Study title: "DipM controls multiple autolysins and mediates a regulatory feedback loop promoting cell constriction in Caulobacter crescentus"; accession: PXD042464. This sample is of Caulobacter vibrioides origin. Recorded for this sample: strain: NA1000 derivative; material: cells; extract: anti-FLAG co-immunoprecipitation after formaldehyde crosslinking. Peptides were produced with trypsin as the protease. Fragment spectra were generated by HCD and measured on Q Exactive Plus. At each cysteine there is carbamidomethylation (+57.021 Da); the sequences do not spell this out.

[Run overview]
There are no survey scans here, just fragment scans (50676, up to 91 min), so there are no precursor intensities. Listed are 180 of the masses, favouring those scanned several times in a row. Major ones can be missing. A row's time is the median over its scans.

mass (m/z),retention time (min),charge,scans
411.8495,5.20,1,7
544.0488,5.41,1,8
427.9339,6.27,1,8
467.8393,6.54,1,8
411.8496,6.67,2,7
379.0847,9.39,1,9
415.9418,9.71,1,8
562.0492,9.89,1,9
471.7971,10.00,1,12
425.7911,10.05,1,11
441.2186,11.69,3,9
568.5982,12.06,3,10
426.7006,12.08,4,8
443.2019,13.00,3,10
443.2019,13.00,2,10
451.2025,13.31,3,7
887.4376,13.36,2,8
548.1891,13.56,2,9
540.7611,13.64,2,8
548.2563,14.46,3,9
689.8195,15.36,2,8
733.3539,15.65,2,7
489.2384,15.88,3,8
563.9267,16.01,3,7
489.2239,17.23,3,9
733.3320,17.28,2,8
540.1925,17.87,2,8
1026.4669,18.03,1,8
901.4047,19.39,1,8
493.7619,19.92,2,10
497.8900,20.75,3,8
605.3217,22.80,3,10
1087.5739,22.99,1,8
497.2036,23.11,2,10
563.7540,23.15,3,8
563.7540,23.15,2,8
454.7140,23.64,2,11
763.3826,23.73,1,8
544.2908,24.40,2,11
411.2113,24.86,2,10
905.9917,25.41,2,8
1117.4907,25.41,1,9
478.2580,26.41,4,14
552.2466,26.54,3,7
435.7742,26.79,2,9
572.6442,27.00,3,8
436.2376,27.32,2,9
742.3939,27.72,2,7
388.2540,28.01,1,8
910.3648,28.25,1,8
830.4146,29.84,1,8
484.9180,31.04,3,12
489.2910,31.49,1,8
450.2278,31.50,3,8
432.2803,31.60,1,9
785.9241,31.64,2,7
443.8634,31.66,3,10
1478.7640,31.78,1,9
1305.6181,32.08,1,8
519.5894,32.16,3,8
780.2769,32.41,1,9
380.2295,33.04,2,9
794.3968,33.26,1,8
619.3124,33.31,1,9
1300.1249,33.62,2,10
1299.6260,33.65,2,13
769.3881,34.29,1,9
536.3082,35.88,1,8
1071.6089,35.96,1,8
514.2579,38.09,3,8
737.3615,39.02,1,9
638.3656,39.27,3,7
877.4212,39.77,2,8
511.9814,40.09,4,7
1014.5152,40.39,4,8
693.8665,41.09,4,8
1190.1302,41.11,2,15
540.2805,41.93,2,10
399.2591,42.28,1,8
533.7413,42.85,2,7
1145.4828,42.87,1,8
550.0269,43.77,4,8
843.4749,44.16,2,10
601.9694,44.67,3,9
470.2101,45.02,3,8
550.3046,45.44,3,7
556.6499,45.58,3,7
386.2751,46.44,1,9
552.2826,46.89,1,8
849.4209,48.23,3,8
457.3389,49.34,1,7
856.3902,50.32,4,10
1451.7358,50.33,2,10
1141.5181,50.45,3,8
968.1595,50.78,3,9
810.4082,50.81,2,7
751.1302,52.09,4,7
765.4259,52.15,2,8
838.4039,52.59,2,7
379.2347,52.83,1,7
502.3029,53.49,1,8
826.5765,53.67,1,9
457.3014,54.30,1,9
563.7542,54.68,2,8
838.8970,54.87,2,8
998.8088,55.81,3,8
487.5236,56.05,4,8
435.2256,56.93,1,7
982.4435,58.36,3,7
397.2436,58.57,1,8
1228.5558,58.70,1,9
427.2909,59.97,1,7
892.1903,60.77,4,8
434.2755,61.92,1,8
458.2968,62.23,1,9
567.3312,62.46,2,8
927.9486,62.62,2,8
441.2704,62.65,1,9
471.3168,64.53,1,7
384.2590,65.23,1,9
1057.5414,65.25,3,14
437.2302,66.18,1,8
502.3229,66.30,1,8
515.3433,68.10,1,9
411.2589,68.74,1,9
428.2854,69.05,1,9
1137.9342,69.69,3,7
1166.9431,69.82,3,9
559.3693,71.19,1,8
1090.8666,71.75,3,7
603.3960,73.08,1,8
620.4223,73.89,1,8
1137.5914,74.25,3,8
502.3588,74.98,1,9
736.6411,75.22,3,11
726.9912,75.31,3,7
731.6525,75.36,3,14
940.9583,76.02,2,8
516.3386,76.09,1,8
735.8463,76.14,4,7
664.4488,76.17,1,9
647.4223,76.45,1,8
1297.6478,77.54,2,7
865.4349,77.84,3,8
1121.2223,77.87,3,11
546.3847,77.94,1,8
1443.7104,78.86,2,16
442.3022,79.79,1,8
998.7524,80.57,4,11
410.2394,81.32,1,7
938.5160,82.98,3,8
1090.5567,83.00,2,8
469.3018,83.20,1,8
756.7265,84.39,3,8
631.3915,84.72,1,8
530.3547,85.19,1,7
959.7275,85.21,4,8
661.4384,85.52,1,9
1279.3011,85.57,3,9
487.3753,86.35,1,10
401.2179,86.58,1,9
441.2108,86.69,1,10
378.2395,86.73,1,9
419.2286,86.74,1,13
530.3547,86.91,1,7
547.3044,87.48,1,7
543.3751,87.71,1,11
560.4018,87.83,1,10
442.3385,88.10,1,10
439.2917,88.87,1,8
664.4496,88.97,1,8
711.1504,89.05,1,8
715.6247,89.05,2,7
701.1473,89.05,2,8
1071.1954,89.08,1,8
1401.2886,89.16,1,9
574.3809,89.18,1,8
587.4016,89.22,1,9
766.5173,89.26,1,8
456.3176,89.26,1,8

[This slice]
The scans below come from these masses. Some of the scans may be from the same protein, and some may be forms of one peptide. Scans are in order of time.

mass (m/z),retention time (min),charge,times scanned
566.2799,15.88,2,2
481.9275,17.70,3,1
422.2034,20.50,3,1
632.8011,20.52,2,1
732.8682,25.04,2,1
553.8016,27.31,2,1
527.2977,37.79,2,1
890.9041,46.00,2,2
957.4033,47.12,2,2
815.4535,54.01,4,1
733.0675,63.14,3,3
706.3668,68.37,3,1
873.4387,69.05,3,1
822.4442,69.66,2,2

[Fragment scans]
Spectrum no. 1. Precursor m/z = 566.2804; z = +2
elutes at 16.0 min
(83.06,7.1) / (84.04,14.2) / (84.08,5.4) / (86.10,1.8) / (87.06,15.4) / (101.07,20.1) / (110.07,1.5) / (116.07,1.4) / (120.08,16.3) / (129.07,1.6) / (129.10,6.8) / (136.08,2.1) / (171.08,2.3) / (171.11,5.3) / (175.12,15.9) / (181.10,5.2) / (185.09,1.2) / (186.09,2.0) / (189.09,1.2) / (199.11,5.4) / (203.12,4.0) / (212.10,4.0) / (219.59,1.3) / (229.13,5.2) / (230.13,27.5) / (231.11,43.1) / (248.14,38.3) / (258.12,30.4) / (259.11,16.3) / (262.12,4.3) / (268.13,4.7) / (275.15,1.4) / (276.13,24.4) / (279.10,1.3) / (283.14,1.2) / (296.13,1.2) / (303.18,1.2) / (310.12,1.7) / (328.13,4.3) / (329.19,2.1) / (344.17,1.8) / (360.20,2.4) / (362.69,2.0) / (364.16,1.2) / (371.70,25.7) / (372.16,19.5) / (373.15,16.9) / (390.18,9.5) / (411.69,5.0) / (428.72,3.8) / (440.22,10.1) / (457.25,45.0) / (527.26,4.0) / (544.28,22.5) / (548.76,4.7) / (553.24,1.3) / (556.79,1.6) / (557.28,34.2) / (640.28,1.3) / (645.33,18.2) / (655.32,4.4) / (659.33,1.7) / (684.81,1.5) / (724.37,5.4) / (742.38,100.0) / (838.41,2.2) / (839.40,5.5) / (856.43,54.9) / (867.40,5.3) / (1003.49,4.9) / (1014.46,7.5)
Plausible peptides:
  QFNPTSPGQR: 0.99
Source protein: Large ribosomal subunit protein uL2 (rplB, B8H4D7)
Marked peaks:
175.12 → y1 +R
303.18 → y2 +Q
360.20 → y3 +G
457.25 → y4 +P
544.28 → y5 +S
645.33 → y6 +T
742.38 → y7 +P
371.70 → y7^2
856.43 → y8 +N
428.72 → y8^2
1003.49 → y9 +F
276.13 → b2 +QF
390.18 → b3 +N
440.22 → y4-NH3
527.26 → y5-NH3
724.37 → y7-H2O
362.69 → y7-H2O^2
839.40 → y8-NH3
258.12 → b2-H2O
259.11 → b2-NH3
372.16 → b3-H2O
373.15 → b3-NH3
101.07 → a1
248.14 → a2
557.28 → precursor-H2O^2
171.08 → internal TS-H2O
171.11 → internal PT-CO
181.10 → internal PT-H2O
185.09 → internal SP
189.09 → internal TS
199.11 → internal PT
212.10 → internal NP
262.12 → internal FN
283.14 → internal PGQ
84.04 → imm(Q-NH3)
87.06 → imm(N)
120.08 → imm(F)

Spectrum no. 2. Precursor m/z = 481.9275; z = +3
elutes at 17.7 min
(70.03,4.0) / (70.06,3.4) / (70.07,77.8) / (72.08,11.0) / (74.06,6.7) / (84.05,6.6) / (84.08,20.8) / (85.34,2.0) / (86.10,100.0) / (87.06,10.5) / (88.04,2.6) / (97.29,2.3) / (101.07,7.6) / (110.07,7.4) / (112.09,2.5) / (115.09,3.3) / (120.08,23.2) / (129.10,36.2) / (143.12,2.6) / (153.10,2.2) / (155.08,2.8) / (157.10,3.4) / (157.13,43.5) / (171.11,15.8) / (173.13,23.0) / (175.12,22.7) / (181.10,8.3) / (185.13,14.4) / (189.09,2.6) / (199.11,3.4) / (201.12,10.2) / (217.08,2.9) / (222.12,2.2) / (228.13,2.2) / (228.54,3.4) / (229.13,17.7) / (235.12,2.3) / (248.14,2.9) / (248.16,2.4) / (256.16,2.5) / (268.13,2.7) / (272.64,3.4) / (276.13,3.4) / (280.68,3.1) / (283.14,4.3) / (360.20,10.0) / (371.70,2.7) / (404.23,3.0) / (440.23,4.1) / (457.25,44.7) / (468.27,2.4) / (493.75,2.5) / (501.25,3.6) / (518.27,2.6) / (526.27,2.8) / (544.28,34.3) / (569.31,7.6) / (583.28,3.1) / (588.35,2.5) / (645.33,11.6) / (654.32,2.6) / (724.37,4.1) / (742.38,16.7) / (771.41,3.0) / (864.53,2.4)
Relative to scan 1, the neutral mass is about 312.21 Da heavier. The peaks in common include that scan's y1, y3, y4, y5, y6, y7 and y7^2. Shifted by that mass: that scan's b2 to 588.35 (b5 here).
Plausible peptides:
  ALKQFNPTSPGQR: 0.99
Source protein: Large ribosomal subunit protein uL2 (rplB, B8H4D7)
Marked peaks:
175.12 → y1 +R
360.20 → y3 +GQ
457.25 → y4 +P
229.13 → y4^2
544.28 → y5 +S
272.64 → y5^2
645.33 → y6 +T
742.38 → y7 +P
371.70 → y7^2
185.13 → b2 +AL
588.35 → b5 +KQF
440.23 → y4-NH3
526.27 → y5-H2O
724.37 → y7-H2O
157.13 → a2
155.08 → internal PG
171.11 → internal PT-CO
181.10 → internal PT-H2O
189.09 → internal TS
199.11 → internal PT
248.14 → internal QF-CO
276.13 → internal QF
283.14 → internal PGQ
404.23 → internal KQF
518.27 → internal KQFN
70.07 → imm(P)
74.06 → imm(T)
84.05 → imm(Q-NH3)
84.08 → imm(K-NH3)
86.10 → imm(L/I)
87.06 → imm(N)
101.07 → imm(Q)
112.09 → imm(R-NH3)
120.08 → imm(F)

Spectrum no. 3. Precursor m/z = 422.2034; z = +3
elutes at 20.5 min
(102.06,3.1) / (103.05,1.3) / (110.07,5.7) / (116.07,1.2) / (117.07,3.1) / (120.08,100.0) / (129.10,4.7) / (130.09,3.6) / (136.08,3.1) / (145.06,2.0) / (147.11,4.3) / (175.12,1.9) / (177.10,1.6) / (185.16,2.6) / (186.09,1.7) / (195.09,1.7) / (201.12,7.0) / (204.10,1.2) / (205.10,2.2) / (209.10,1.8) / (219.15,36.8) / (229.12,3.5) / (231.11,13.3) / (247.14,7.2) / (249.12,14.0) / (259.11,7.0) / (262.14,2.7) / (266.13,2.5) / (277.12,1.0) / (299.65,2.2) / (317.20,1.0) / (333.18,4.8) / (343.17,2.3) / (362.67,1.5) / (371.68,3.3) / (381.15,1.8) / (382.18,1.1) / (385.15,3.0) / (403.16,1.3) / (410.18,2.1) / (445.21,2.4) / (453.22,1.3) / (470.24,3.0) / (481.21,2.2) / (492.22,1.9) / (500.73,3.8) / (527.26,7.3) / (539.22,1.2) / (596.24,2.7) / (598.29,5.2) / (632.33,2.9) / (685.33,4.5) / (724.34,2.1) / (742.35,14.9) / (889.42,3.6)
Plausible peptides:
  FVEFGSAGHADK: 0.99
Source protein: Fructose-1,6-bisphosphate aldolase (CCNA_03360, A0A0H3CBD8)
Marked peaks:
147.11 → y1 +K
262.14 → y2 +D
333.18 → y3 +A
470.24 → y4 +H
527.26 → y5 +G
598.29 → y6 +A
299.65 → y6^2
685.33 → y7 +S
343.17 → y7^2
742.35 → y8 +G
371.68 → y8^2
889.42 → y9 +F
445.21 → y9^2
247.14 → b2 +FV
129.10 → y1-H2O
130.09 → y1-NH3
724.34 → y8-H2O
362.67 → y8-H2O^2
500.73 → y10-H2O^2
219.15 → a2
117.07 → internal GS-CO
145.06 → internal GS
177.10 → internal FG-CO
195.09 → internal GH
201.12 → internal VE-CO
205.10 → internal FG
209.10 → internal HA
229.12 → internal VE
249.12 → internal EF-CO
259.11 → internal EF-H2O
266.13 → internal AGH
277.12 → internal EF
381.15 → internal GHAD
102.06 → imm(E)
110.07 → imm(H)
120.08 → imm(F)

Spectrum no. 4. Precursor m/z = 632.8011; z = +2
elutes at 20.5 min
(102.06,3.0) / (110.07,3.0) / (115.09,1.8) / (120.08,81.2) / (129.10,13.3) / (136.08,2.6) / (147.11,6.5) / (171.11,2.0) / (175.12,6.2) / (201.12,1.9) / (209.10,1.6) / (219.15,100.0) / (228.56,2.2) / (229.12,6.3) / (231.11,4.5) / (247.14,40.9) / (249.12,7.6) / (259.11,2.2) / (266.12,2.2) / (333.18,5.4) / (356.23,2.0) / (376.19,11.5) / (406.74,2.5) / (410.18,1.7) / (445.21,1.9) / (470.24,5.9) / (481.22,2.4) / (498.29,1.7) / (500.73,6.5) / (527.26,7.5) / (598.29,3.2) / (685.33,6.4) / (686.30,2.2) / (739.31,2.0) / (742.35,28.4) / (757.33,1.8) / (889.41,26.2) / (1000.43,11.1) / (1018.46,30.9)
The same neutral mass as scan 3, at another charge and at about the same time. Recurring here: scan 3's y3, y4, y5, y6, y7, y8, y9 and y9^2.
Plausible peptides:
  FVEFGSAGHADK: 0.99
Source protein: Fructose-1,6-bisphosphate aldolase (CCNA_03360, A0A0H3CBD8)
Marked peaks:
147.11 → y1 +K
333.18 → y3 +AD
470.24 → y4 +H
527.26 → y5 +G
598.29 → y6 +A
685.33 → y7 +S
742.35 → y8 +G
889.41 → y9 +F
445.21 → y9^2
1018.46 → y10 +E
247.14 → b2 +FV
376.19 → b3 +E
129.10 → y1-H2O
500.73 → y10-H2O^2
219.15 → a2
201.12 → internal VE-CO
209.10 → internal HA
229.12 → internal VE
102.06 → imm(E)
110.07 → imm(H)
120.08 → imm(F)

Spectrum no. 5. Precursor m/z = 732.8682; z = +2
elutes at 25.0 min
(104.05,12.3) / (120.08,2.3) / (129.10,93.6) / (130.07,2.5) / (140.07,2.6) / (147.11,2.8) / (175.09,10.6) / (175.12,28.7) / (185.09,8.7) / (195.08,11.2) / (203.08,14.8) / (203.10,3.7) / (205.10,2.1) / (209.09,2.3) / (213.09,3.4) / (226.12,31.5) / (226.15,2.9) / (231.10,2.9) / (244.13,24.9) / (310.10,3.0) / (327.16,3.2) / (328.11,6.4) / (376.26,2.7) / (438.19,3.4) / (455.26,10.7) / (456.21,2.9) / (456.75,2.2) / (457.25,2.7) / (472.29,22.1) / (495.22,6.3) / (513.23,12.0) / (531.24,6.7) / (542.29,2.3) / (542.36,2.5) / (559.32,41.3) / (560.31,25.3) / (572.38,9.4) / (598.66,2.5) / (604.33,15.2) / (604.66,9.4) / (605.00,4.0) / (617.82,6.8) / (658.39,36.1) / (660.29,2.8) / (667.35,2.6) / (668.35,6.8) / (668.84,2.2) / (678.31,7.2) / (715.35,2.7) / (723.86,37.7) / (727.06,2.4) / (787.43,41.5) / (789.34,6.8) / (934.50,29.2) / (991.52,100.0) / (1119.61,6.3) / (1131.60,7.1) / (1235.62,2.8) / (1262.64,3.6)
Plausible peptides:
  ETDKGFEVSPSIR: 0.99
Source protein: Nucleoside phosphorylase (CCNA_02349, A0A0H3C8U9)
Marked peaks:
175.12 → y1 +R
472.29 → y4 +PSI
559.32 → y5 +S
658.39 → y6 +V
787.43 → y7 +E
934.50 → y8 +F
991.52 → y9 +G
1119.61 → y10 +K
560.31 → y10^2
617.82 → y11^2 +D
668.35 → y12^2 +T
231.10 → b2 +ET
531.24 → b5 +DKG
678.31 → b6 +F
455.26 → y4-NH3
542.29 → y5-NH3
213.09 → b2-H2O
328.11 → b3-H2O
456.21 → b4-H2O
513.23 → b5-H2O
660.29 → b6-H2O
789.34 → b7-H2O
203.10 → a2
723.86 → precursor-H2O^2
185.09 → internal SP
205.10 → internal GF
244.13 → internal DK
120.08 → imm(F)

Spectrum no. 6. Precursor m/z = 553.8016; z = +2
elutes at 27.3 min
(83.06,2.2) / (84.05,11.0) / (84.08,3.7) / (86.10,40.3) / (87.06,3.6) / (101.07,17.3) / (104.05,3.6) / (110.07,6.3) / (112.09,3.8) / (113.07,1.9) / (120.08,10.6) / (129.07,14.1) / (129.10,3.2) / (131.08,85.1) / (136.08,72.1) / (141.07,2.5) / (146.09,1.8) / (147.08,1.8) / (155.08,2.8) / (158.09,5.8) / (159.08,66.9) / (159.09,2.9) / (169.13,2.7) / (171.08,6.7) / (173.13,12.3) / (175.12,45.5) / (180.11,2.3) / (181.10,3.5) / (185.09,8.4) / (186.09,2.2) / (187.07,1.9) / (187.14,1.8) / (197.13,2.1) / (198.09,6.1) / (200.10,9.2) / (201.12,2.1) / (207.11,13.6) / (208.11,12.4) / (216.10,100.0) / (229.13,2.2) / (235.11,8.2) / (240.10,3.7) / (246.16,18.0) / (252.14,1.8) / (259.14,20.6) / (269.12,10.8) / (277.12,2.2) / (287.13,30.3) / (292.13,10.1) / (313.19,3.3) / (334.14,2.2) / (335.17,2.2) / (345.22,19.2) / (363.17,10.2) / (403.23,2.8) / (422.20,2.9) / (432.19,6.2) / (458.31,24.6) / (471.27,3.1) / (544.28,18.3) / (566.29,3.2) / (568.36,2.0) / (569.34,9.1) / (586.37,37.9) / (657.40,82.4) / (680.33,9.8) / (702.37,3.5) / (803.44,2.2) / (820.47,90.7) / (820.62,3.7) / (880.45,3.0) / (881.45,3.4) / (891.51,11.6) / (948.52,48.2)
Plausible peptides:
  SAGAYAQLVGR[+14.0157]: 0.40
Source protein: Large ribosomal subunit protein uL2 (rplB, B8H4D7), if the peptide is right
Marked peaks:
246.16 → y2 +GR[+14.0157]
345.22 → y3 +V
458.31 → y4 +L
586.37 → y5 +Q
657.40 → y6 +A
820.47 → y7 +Y
891.51 → y8 +A
948.52 → y9 +G
159.08 → b2 +SA
216.10 → b3 +G
287.13 → b4 +A
229.13 → y2-NH3
569.34 → y5-NH3
803.44 → y7-NH3
141.07 → b2-H2O
198.09 → b3-H2O
269.12 → b4-H2O
432.19 → b5-H2O
131.08 → a2
259.14 → a4
129.07 → internal AG
200.10 → internal AQ
207.11 → internal AY-CO
235.11 → internal AY
292.13 → internal GAY
313.19 → internal AQL
363.17 → internal YAQ
84.05 → imm(Q-NH3)
86.10 → imm(L/I)
101.07 → imm(Q)
136.08 → imm(Y)

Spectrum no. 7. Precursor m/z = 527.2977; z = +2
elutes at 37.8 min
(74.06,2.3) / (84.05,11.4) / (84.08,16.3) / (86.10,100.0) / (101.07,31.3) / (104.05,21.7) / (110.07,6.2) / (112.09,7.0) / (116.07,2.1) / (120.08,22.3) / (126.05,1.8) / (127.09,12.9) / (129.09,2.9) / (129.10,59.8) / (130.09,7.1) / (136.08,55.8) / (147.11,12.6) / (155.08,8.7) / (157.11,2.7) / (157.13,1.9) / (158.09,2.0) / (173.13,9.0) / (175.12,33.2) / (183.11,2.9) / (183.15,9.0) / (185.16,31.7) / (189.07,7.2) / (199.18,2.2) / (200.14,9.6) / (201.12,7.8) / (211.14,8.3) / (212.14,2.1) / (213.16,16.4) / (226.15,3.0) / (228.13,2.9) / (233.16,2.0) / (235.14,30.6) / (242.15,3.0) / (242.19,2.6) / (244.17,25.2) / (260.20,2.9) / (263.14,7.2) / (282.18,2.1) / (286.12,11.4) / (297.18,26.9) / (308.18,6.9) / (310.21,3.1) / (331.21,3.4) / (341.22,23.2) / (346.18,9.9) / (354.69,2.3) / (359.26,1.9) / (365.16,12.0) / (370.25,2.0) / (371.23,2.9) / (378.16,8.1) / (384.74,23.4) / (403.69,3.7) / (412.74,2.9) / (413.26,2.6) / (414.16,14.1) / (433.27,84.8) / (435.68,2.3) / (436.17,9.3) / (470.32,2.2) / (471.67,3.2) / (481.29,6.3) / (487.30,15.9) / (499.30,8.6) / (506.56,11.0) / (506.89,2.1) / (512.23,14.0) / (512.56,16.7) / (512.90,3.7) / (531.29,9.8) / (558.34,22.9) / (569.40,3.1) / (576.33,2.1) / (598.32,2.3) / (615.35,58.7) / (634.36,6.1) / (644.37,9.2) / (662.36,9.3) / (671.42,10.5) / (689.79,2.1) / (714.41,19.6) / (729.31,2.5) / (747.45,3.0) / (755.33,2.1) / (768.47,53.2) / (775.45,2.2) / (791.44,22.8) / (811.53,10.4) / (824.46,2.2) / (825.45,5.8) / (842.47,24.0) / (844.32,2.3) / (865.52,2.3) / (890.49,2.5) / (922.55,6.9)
Plausible peptides:
  MGPPLAGVVGR: 0.99
Source protein: Cytochrome c (CCNA_01704, A0A0H3CA31)
Marked peaks:
175.12 → y1 +R
331.21 → y3 +VG
487.30 → y5 +GV
558.34 → y6 +A
671.42 → y7 +L
768.47 → y8 +P
384.74 → y8^2
865.52 → y9 +P
433.27 → y9^2
922.55 → y10 +G
189.07 → b2 +MG
286.12 → b3 +P
157.11 → y1-H2O
158.09 → y1-NH3
228.13 → internal AGV
242.15 → internal LAG
282.18 → internal PLA
86.10 → imm(L/I)
104.05 → imm(M)
112.09 → imm(R-NH3)
Probably mixed in: VLQVPTLER/2 at m/z 527.82, with b2 213.16, b3 341.22, y5 615.35, y6 714.41, y7 842.47

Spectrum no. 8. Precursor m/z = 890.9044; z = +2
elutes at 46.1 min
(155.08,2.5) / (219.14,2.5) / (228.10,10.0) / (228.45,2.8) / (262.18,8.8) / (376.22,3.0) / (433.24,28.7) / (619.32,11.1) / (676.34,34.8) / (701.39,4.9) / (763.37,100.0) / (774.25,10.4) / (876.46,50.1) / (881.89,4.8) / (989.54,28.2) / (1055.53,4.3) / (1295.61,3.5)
Plausible peptides: no reliable match

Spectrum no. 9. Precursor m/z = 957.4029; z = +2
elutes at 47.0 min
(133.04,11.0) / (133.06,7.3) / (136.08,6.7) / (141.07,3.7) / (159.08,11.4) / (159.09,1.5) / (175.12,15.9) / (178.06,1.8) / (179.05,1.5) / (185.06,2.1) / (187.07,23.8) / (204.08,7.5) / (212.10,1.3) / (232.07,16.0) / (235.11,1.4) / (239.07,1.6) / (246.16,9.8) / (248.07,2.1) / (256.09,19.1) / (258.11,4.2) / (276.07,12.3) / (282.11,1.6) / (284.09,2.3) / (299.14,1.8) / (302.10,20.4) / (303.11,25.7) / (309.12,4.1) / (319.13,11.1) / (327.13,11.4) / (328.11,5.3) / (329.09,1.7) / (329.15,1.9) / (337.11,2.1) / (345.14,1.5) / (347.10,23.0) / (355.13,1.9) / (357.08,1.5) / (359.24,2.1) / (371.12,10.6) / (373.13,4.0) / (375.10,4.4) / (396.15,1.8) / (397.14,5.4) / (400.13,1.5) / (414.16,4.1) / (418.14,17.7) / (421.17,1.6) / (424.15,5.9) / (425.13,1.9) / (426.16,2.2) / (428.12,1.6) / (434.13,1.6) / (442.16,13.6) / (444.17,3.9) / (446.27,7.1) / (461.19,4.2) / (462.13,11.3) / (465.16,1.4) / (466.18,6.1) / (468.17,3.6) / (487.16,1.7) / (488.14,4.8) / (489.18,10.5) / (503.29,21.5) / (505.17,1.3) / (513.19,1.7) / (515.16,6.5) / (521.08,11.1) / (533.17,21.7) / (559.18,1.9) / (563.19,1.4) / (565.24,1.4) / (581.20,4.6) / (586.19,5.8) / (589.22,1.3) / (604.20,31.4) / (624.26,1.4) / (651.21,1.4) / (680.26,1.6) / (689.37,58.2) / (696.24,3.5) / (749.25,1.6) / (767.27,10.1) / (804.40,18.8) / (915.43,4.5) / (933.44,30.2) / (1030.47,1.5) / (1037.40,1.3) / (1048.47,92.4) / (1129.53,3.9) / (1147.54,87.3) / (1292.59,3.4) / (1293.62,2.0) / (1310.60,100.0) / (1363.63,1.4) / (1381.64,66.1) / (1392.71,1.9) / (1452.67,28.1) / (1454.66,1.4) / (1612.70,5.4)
Plausible peptides:
  DADCAAYVDEDWGSLAR: 0.99
Source protein: Lysozyme inhibitor LprI-like N-terminal domain-containing protein (CCNA_03086, A0A0H3CCB9)
Marked peaks:
175.12 → y1 +R
246.16 → y2 +A
359.24 → y3 +L
446.27 → y4 +S
503.29 → y5 +G
689.37 → y6 +W
804.40 → y7 +D
933.44 → y8 +E
1048.47 → y9 +D
1147.54 → y10 +V
1310.60 → y11 +Y
1381.64 → y12 +A
1452.67 → y13 +A
1612.70 → y14 +C
187.07 → b2 +DA
302.10 → b3 +D
462.13 → b4 +C
533.17 → b5 +A
604.20 → b6 +A
767.27 → b7 +Y
915.43 → y8-H2O
1030.47 → y9-H2O
1129.53 → y10-H2O
1292.59 → y11-H2O
1363.63 → y12-H2O
284.09 → b3-H2O
515.16 → b5-H2O
586.19 → b6-H2O
749.25 → b7-H2O
159.08 → a2
434.13 → a4
505.17 → a5
204.08 → internal CA-CO
232.07 → internal CA
235.11 → internal AY
248.07 → internal DC-CO
276.07 → internal DC
303.11 → internal CAA
347.10 → internal ADC
418.14 → internal ADCA
466.18 → internal CAAY
133.04 → imm(C(cam))
136.08 → imm(Y)

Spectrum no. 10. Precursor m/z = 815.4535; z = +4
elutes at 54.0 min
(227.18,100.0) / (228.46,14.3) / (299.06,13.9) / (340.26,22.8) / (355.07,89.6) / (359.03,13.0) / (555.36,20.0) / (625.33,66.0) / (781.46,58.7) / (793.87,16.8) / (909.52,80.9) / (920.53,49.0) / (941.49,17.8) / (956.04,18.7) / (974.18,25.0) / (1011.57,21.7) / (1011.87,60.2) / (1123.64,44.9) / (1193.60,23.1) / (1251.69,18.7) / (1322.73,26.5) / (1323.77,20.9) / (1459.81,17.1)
Plausible peptides:
  LILVTDRHDADVAPLVAHAQTIGAPELAVPR: 0.90
Source protein: Acyl-acyl carrier protein synthetase (CCNA_01807, A0A0H3C7G6)
Marked peaks:
555.36 → y5
781.46 → y7 +PE
909.52 → y9 +GA
1123.64 → y11 +TI
1251.69 → y12 +Q
1322.73 → y13 +A
1459.81 → y14 +H
920.53 → y18^2
956.04 → y19^2 +A
227.18 → b2 +LI
340.26 → b3 +L
625.33 → b11^2

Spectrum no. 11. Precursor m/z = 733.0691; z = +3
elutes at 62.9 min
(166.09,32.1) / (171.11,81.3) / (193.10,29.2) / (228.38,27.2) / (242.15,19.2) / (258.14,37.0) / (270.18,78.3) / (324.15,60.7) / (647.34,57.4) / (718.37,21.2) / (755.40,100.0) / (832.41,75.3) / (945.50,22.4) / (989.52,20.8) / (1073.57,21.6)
Plausible peptides:
  VAVISAFPPEIGALNAATAEQK: 0.90
Source protein: Nucleoside phosphorylase (CCNA_02349, A0A0H3C8U9)
Marked peaks:
647.34 → y6
718.37 → y7 +A
832.41 → y8 +N
945.50 → y9 +L
1073.57 → y11 +GA
755.40 → y15^2
171.11 → b2 +VA
270.18 → b3 +V
258.14 → y2-NH3
242.15 → internal IGA
324.15 → internal PPE

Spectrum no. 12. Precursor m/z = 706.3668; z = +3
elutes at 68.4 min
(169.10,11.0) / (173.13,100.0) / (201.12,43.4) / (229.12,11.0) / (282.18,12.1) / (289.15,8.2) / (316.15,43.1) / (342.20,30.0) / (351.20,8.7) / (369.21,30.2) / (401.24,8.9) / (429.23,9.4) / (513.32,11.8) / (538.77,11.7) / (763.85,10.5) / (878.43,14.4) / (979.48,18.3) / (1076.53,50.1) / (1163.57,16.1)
Plausible peptides:
  SIDILMPALSPTMEEGTLAK: 0.90
Source protein: Acetyltransferase component of pyruvate dehydrogenase complex (CCNA_01803, A0A0H3C893)
Marked peaks:
878.43 → y8
979.48 → y9 +T
1076.53 → y10 +P
538.77 → y10^2
1163.57 → y11 +S
201.12 → b2 +SI
316.15 → b3 +D
429.23 → b4 +I
173.13 → a2
401.24 → a4
169.10 → internal PA
229.12 → internal ID
282.18 → internal PAL
342.20 → internal IDI
369.21 → internal PALS

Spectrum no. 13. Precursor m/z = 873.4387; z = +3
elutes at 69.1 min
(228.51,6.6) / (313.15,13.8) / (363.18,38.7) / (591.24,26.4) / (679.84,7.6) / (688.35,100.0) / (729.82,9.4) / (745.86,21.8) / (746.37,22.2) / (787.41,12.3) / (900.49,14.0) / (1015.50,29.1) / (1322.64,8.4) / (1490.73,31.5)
Plausible peptides:
  QIQSLEQMGIPAGSYDLVPLDGMR: 0.90
Source protein: Acetyltransferase component of pyruvate dehydrogenase complex (CCNA_01803, A0A0H3C893)
Marked peaks:
363.18 → y3 +GMR
688.35 → y6 +PLD
787.41 → y7 +V
900.49 → y8 +L
1322.64 → y12
1490.73 → y14 +PA
745.86 → y14^2
1015.50 → b9
313.15 → internal PAGS
591.24 → internal PAGSYD
746.37 → y14^2 isotope

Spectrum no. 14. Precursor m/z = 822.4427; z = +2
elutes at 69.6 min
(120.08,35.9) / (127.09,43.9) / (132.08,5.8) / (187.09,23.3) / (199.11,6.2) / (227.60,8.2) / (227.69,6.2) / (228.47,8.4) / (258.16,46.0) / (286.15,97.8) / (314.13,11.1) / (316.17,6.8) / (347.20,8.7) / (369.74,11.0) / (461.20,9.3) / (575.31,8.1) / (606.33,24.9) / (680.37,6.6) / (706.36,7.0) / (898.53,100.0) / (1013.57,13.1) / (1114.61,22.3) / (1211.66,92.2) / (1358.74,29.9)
Plausible peptides:
  VWFPTDPILLDTAR: 0.99
Source protein: Nucleoside phosphorylase (CCNA_02349, A0A0H3C8U9)
Marked peaks:
347.20 → y3 +TAR
575.31 → y5 +LD
898.53 → y8 +PIL
1013.57 → y9 +D
1114.61 → y10 +T
1211.66 → y11 +P
606.33 → y11^2
1358.74 → y12 +F
286.15 → b2 +VW
258.16 → a2
199.11 → internal PT
314.13 → internal PTD
461.20 → internal FPTD
120.08 → imm(F)

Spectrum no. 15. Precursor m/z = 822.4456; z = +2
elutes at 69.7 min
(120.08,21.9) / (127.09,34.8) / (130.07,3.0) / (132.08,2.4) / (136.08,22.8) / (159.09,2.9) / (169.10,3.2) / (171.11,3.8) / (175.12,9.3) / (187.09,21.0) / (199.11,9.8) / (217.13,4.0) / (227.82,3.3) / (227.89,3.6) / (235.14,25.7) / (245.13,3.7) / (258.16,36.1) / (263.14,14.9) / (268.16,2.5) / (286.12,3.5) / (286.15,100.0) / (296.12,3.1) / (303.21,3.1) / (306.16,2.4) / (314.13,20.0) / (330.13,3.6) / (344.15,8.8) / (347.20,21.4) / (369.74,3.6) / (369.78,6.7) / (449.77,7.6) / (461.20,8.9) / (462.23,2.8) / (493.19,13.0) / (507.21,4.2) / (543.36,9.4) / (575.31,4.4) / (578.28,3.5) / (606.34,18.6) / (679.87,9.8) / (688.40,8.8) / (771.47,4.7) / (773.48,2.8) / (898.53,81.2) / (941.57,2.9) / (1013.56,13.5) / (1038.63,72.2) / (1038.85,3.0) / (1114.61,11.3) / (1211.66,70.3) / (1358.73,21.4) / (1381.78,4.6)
The same precursor as scan 14 and at about the same time. Recurring here: scan 14's y3, y5, y8, y9, y10, y11, y11^2 and y12.
Plausible peptides:
  VWFPTDPILLDTAR: 0.99
Source protein: Nucleoside phosphorylase (CCNA_02349, A0A0H3C8U9)
Marked peaks:
175.12 → y1 +R
347.20 → y3 +TA
462.23 → y4 +D
575.31 → y5 +L
688.40 → y6 +L
898.53 → y8 +PI
449.77 → y8^2
1013.56 → y9 +D
1114.61 → y10 +T
1211.66 → y11 +P
606.34 → y11^2
1358.73 → y12 +F
679.87 → y12^2
286.15 → b2 +VW
258.16 → a2
171.11 → internal PT-CO
199.11 → internal PT
217.13 → internal FP-CO
245.13 → internal FP
296.12 → internal PTD-H2O
314.13 → internal PTD
461.20 → internal FPTD
120.08 → imm(F)
159.09 → imm(W)

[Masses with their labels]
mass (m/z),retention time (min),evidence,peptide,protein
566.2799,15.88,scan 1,QFNPTSPGQR,rplB
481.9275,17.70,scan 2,ALKQFNPTSPGQR,rplB
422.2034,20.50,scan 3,FVEFGSAGHADK,"Fructose-1,6-bisphosphate aldolase (A0A0H3CBD8)"
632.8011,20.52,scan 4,FVEFGSAGHADK,"Fructose-1,6-bisphosphate aldolase (A0A0H3CBD8)"
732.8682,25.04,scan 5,ETDKGFEVSPSIR,Nucleoside phosphorylase (A0A0H3C8U9)
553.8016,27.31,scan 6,SAGAYAQLVGR[+14.0157] (only a guess),"rplB, if the peptide is right"
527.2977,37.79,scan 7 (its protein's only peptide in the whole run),MGPPLAGVVGR,Cytochrome c (A0A0H3CA31) (rests on one peptide)
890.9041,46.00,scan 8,unknown,-
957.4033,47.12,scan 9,DADCAAYVDEDWGSLAR,Lysozyme inhibitor LprI-like N-terminal domain-containing protein (A0A0H3CCB9)
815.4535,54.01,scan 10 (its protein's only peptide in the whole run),LILVTDRHDADVAPLVAHAQTIGAPELAVPR,Acyl-acyl carrier protein synthetase (A0A0H3C7G6) (rests on one peptide)
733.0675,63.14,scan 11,VAVISAFPPEIGALNAATAEQK,Nucleoside phosphorylase (A0A0H3C8U9)
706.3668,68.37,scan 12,SIDILMPALSPTMEEGTLAK,Acetyltransferase component of pyruvate dehydrogenase complex (A0A0H3C893)
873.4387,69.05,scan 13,QIQSLEQMGIPAGSYDLVPLDGMR,Acetyltransferase component of pyruvate dehydrogenase complex (A0A0H3C893)
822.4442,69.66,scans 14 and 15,VWFPTDPILLDTAR,Nucleoside phosphorylase (A0A0H3C8U9)

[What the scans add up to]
- Scans 1 and 2: 2 peptides of Large ribosomal subunit protein uL2 (rplB, B8H4D7). These scans cover residues 2-14 of its 279 residues. Scan 6 may belong here too.
- Scans 5, 11, 14 and 15: 3 peptides of Nucleoside phosphorylase (CCNA_02349, A0A0H3C8U9). These scans cover residues 29-50, 132-144 and 172-185 of its 299 residues.
- Scans 12 and 13: 2 peptides of Acetyltransferase component of pyruvate dehydrogenase complex (CCNA_01803, A0A0H3C893). These scans cover residues 2-21 and 188-211 of its 428 residues.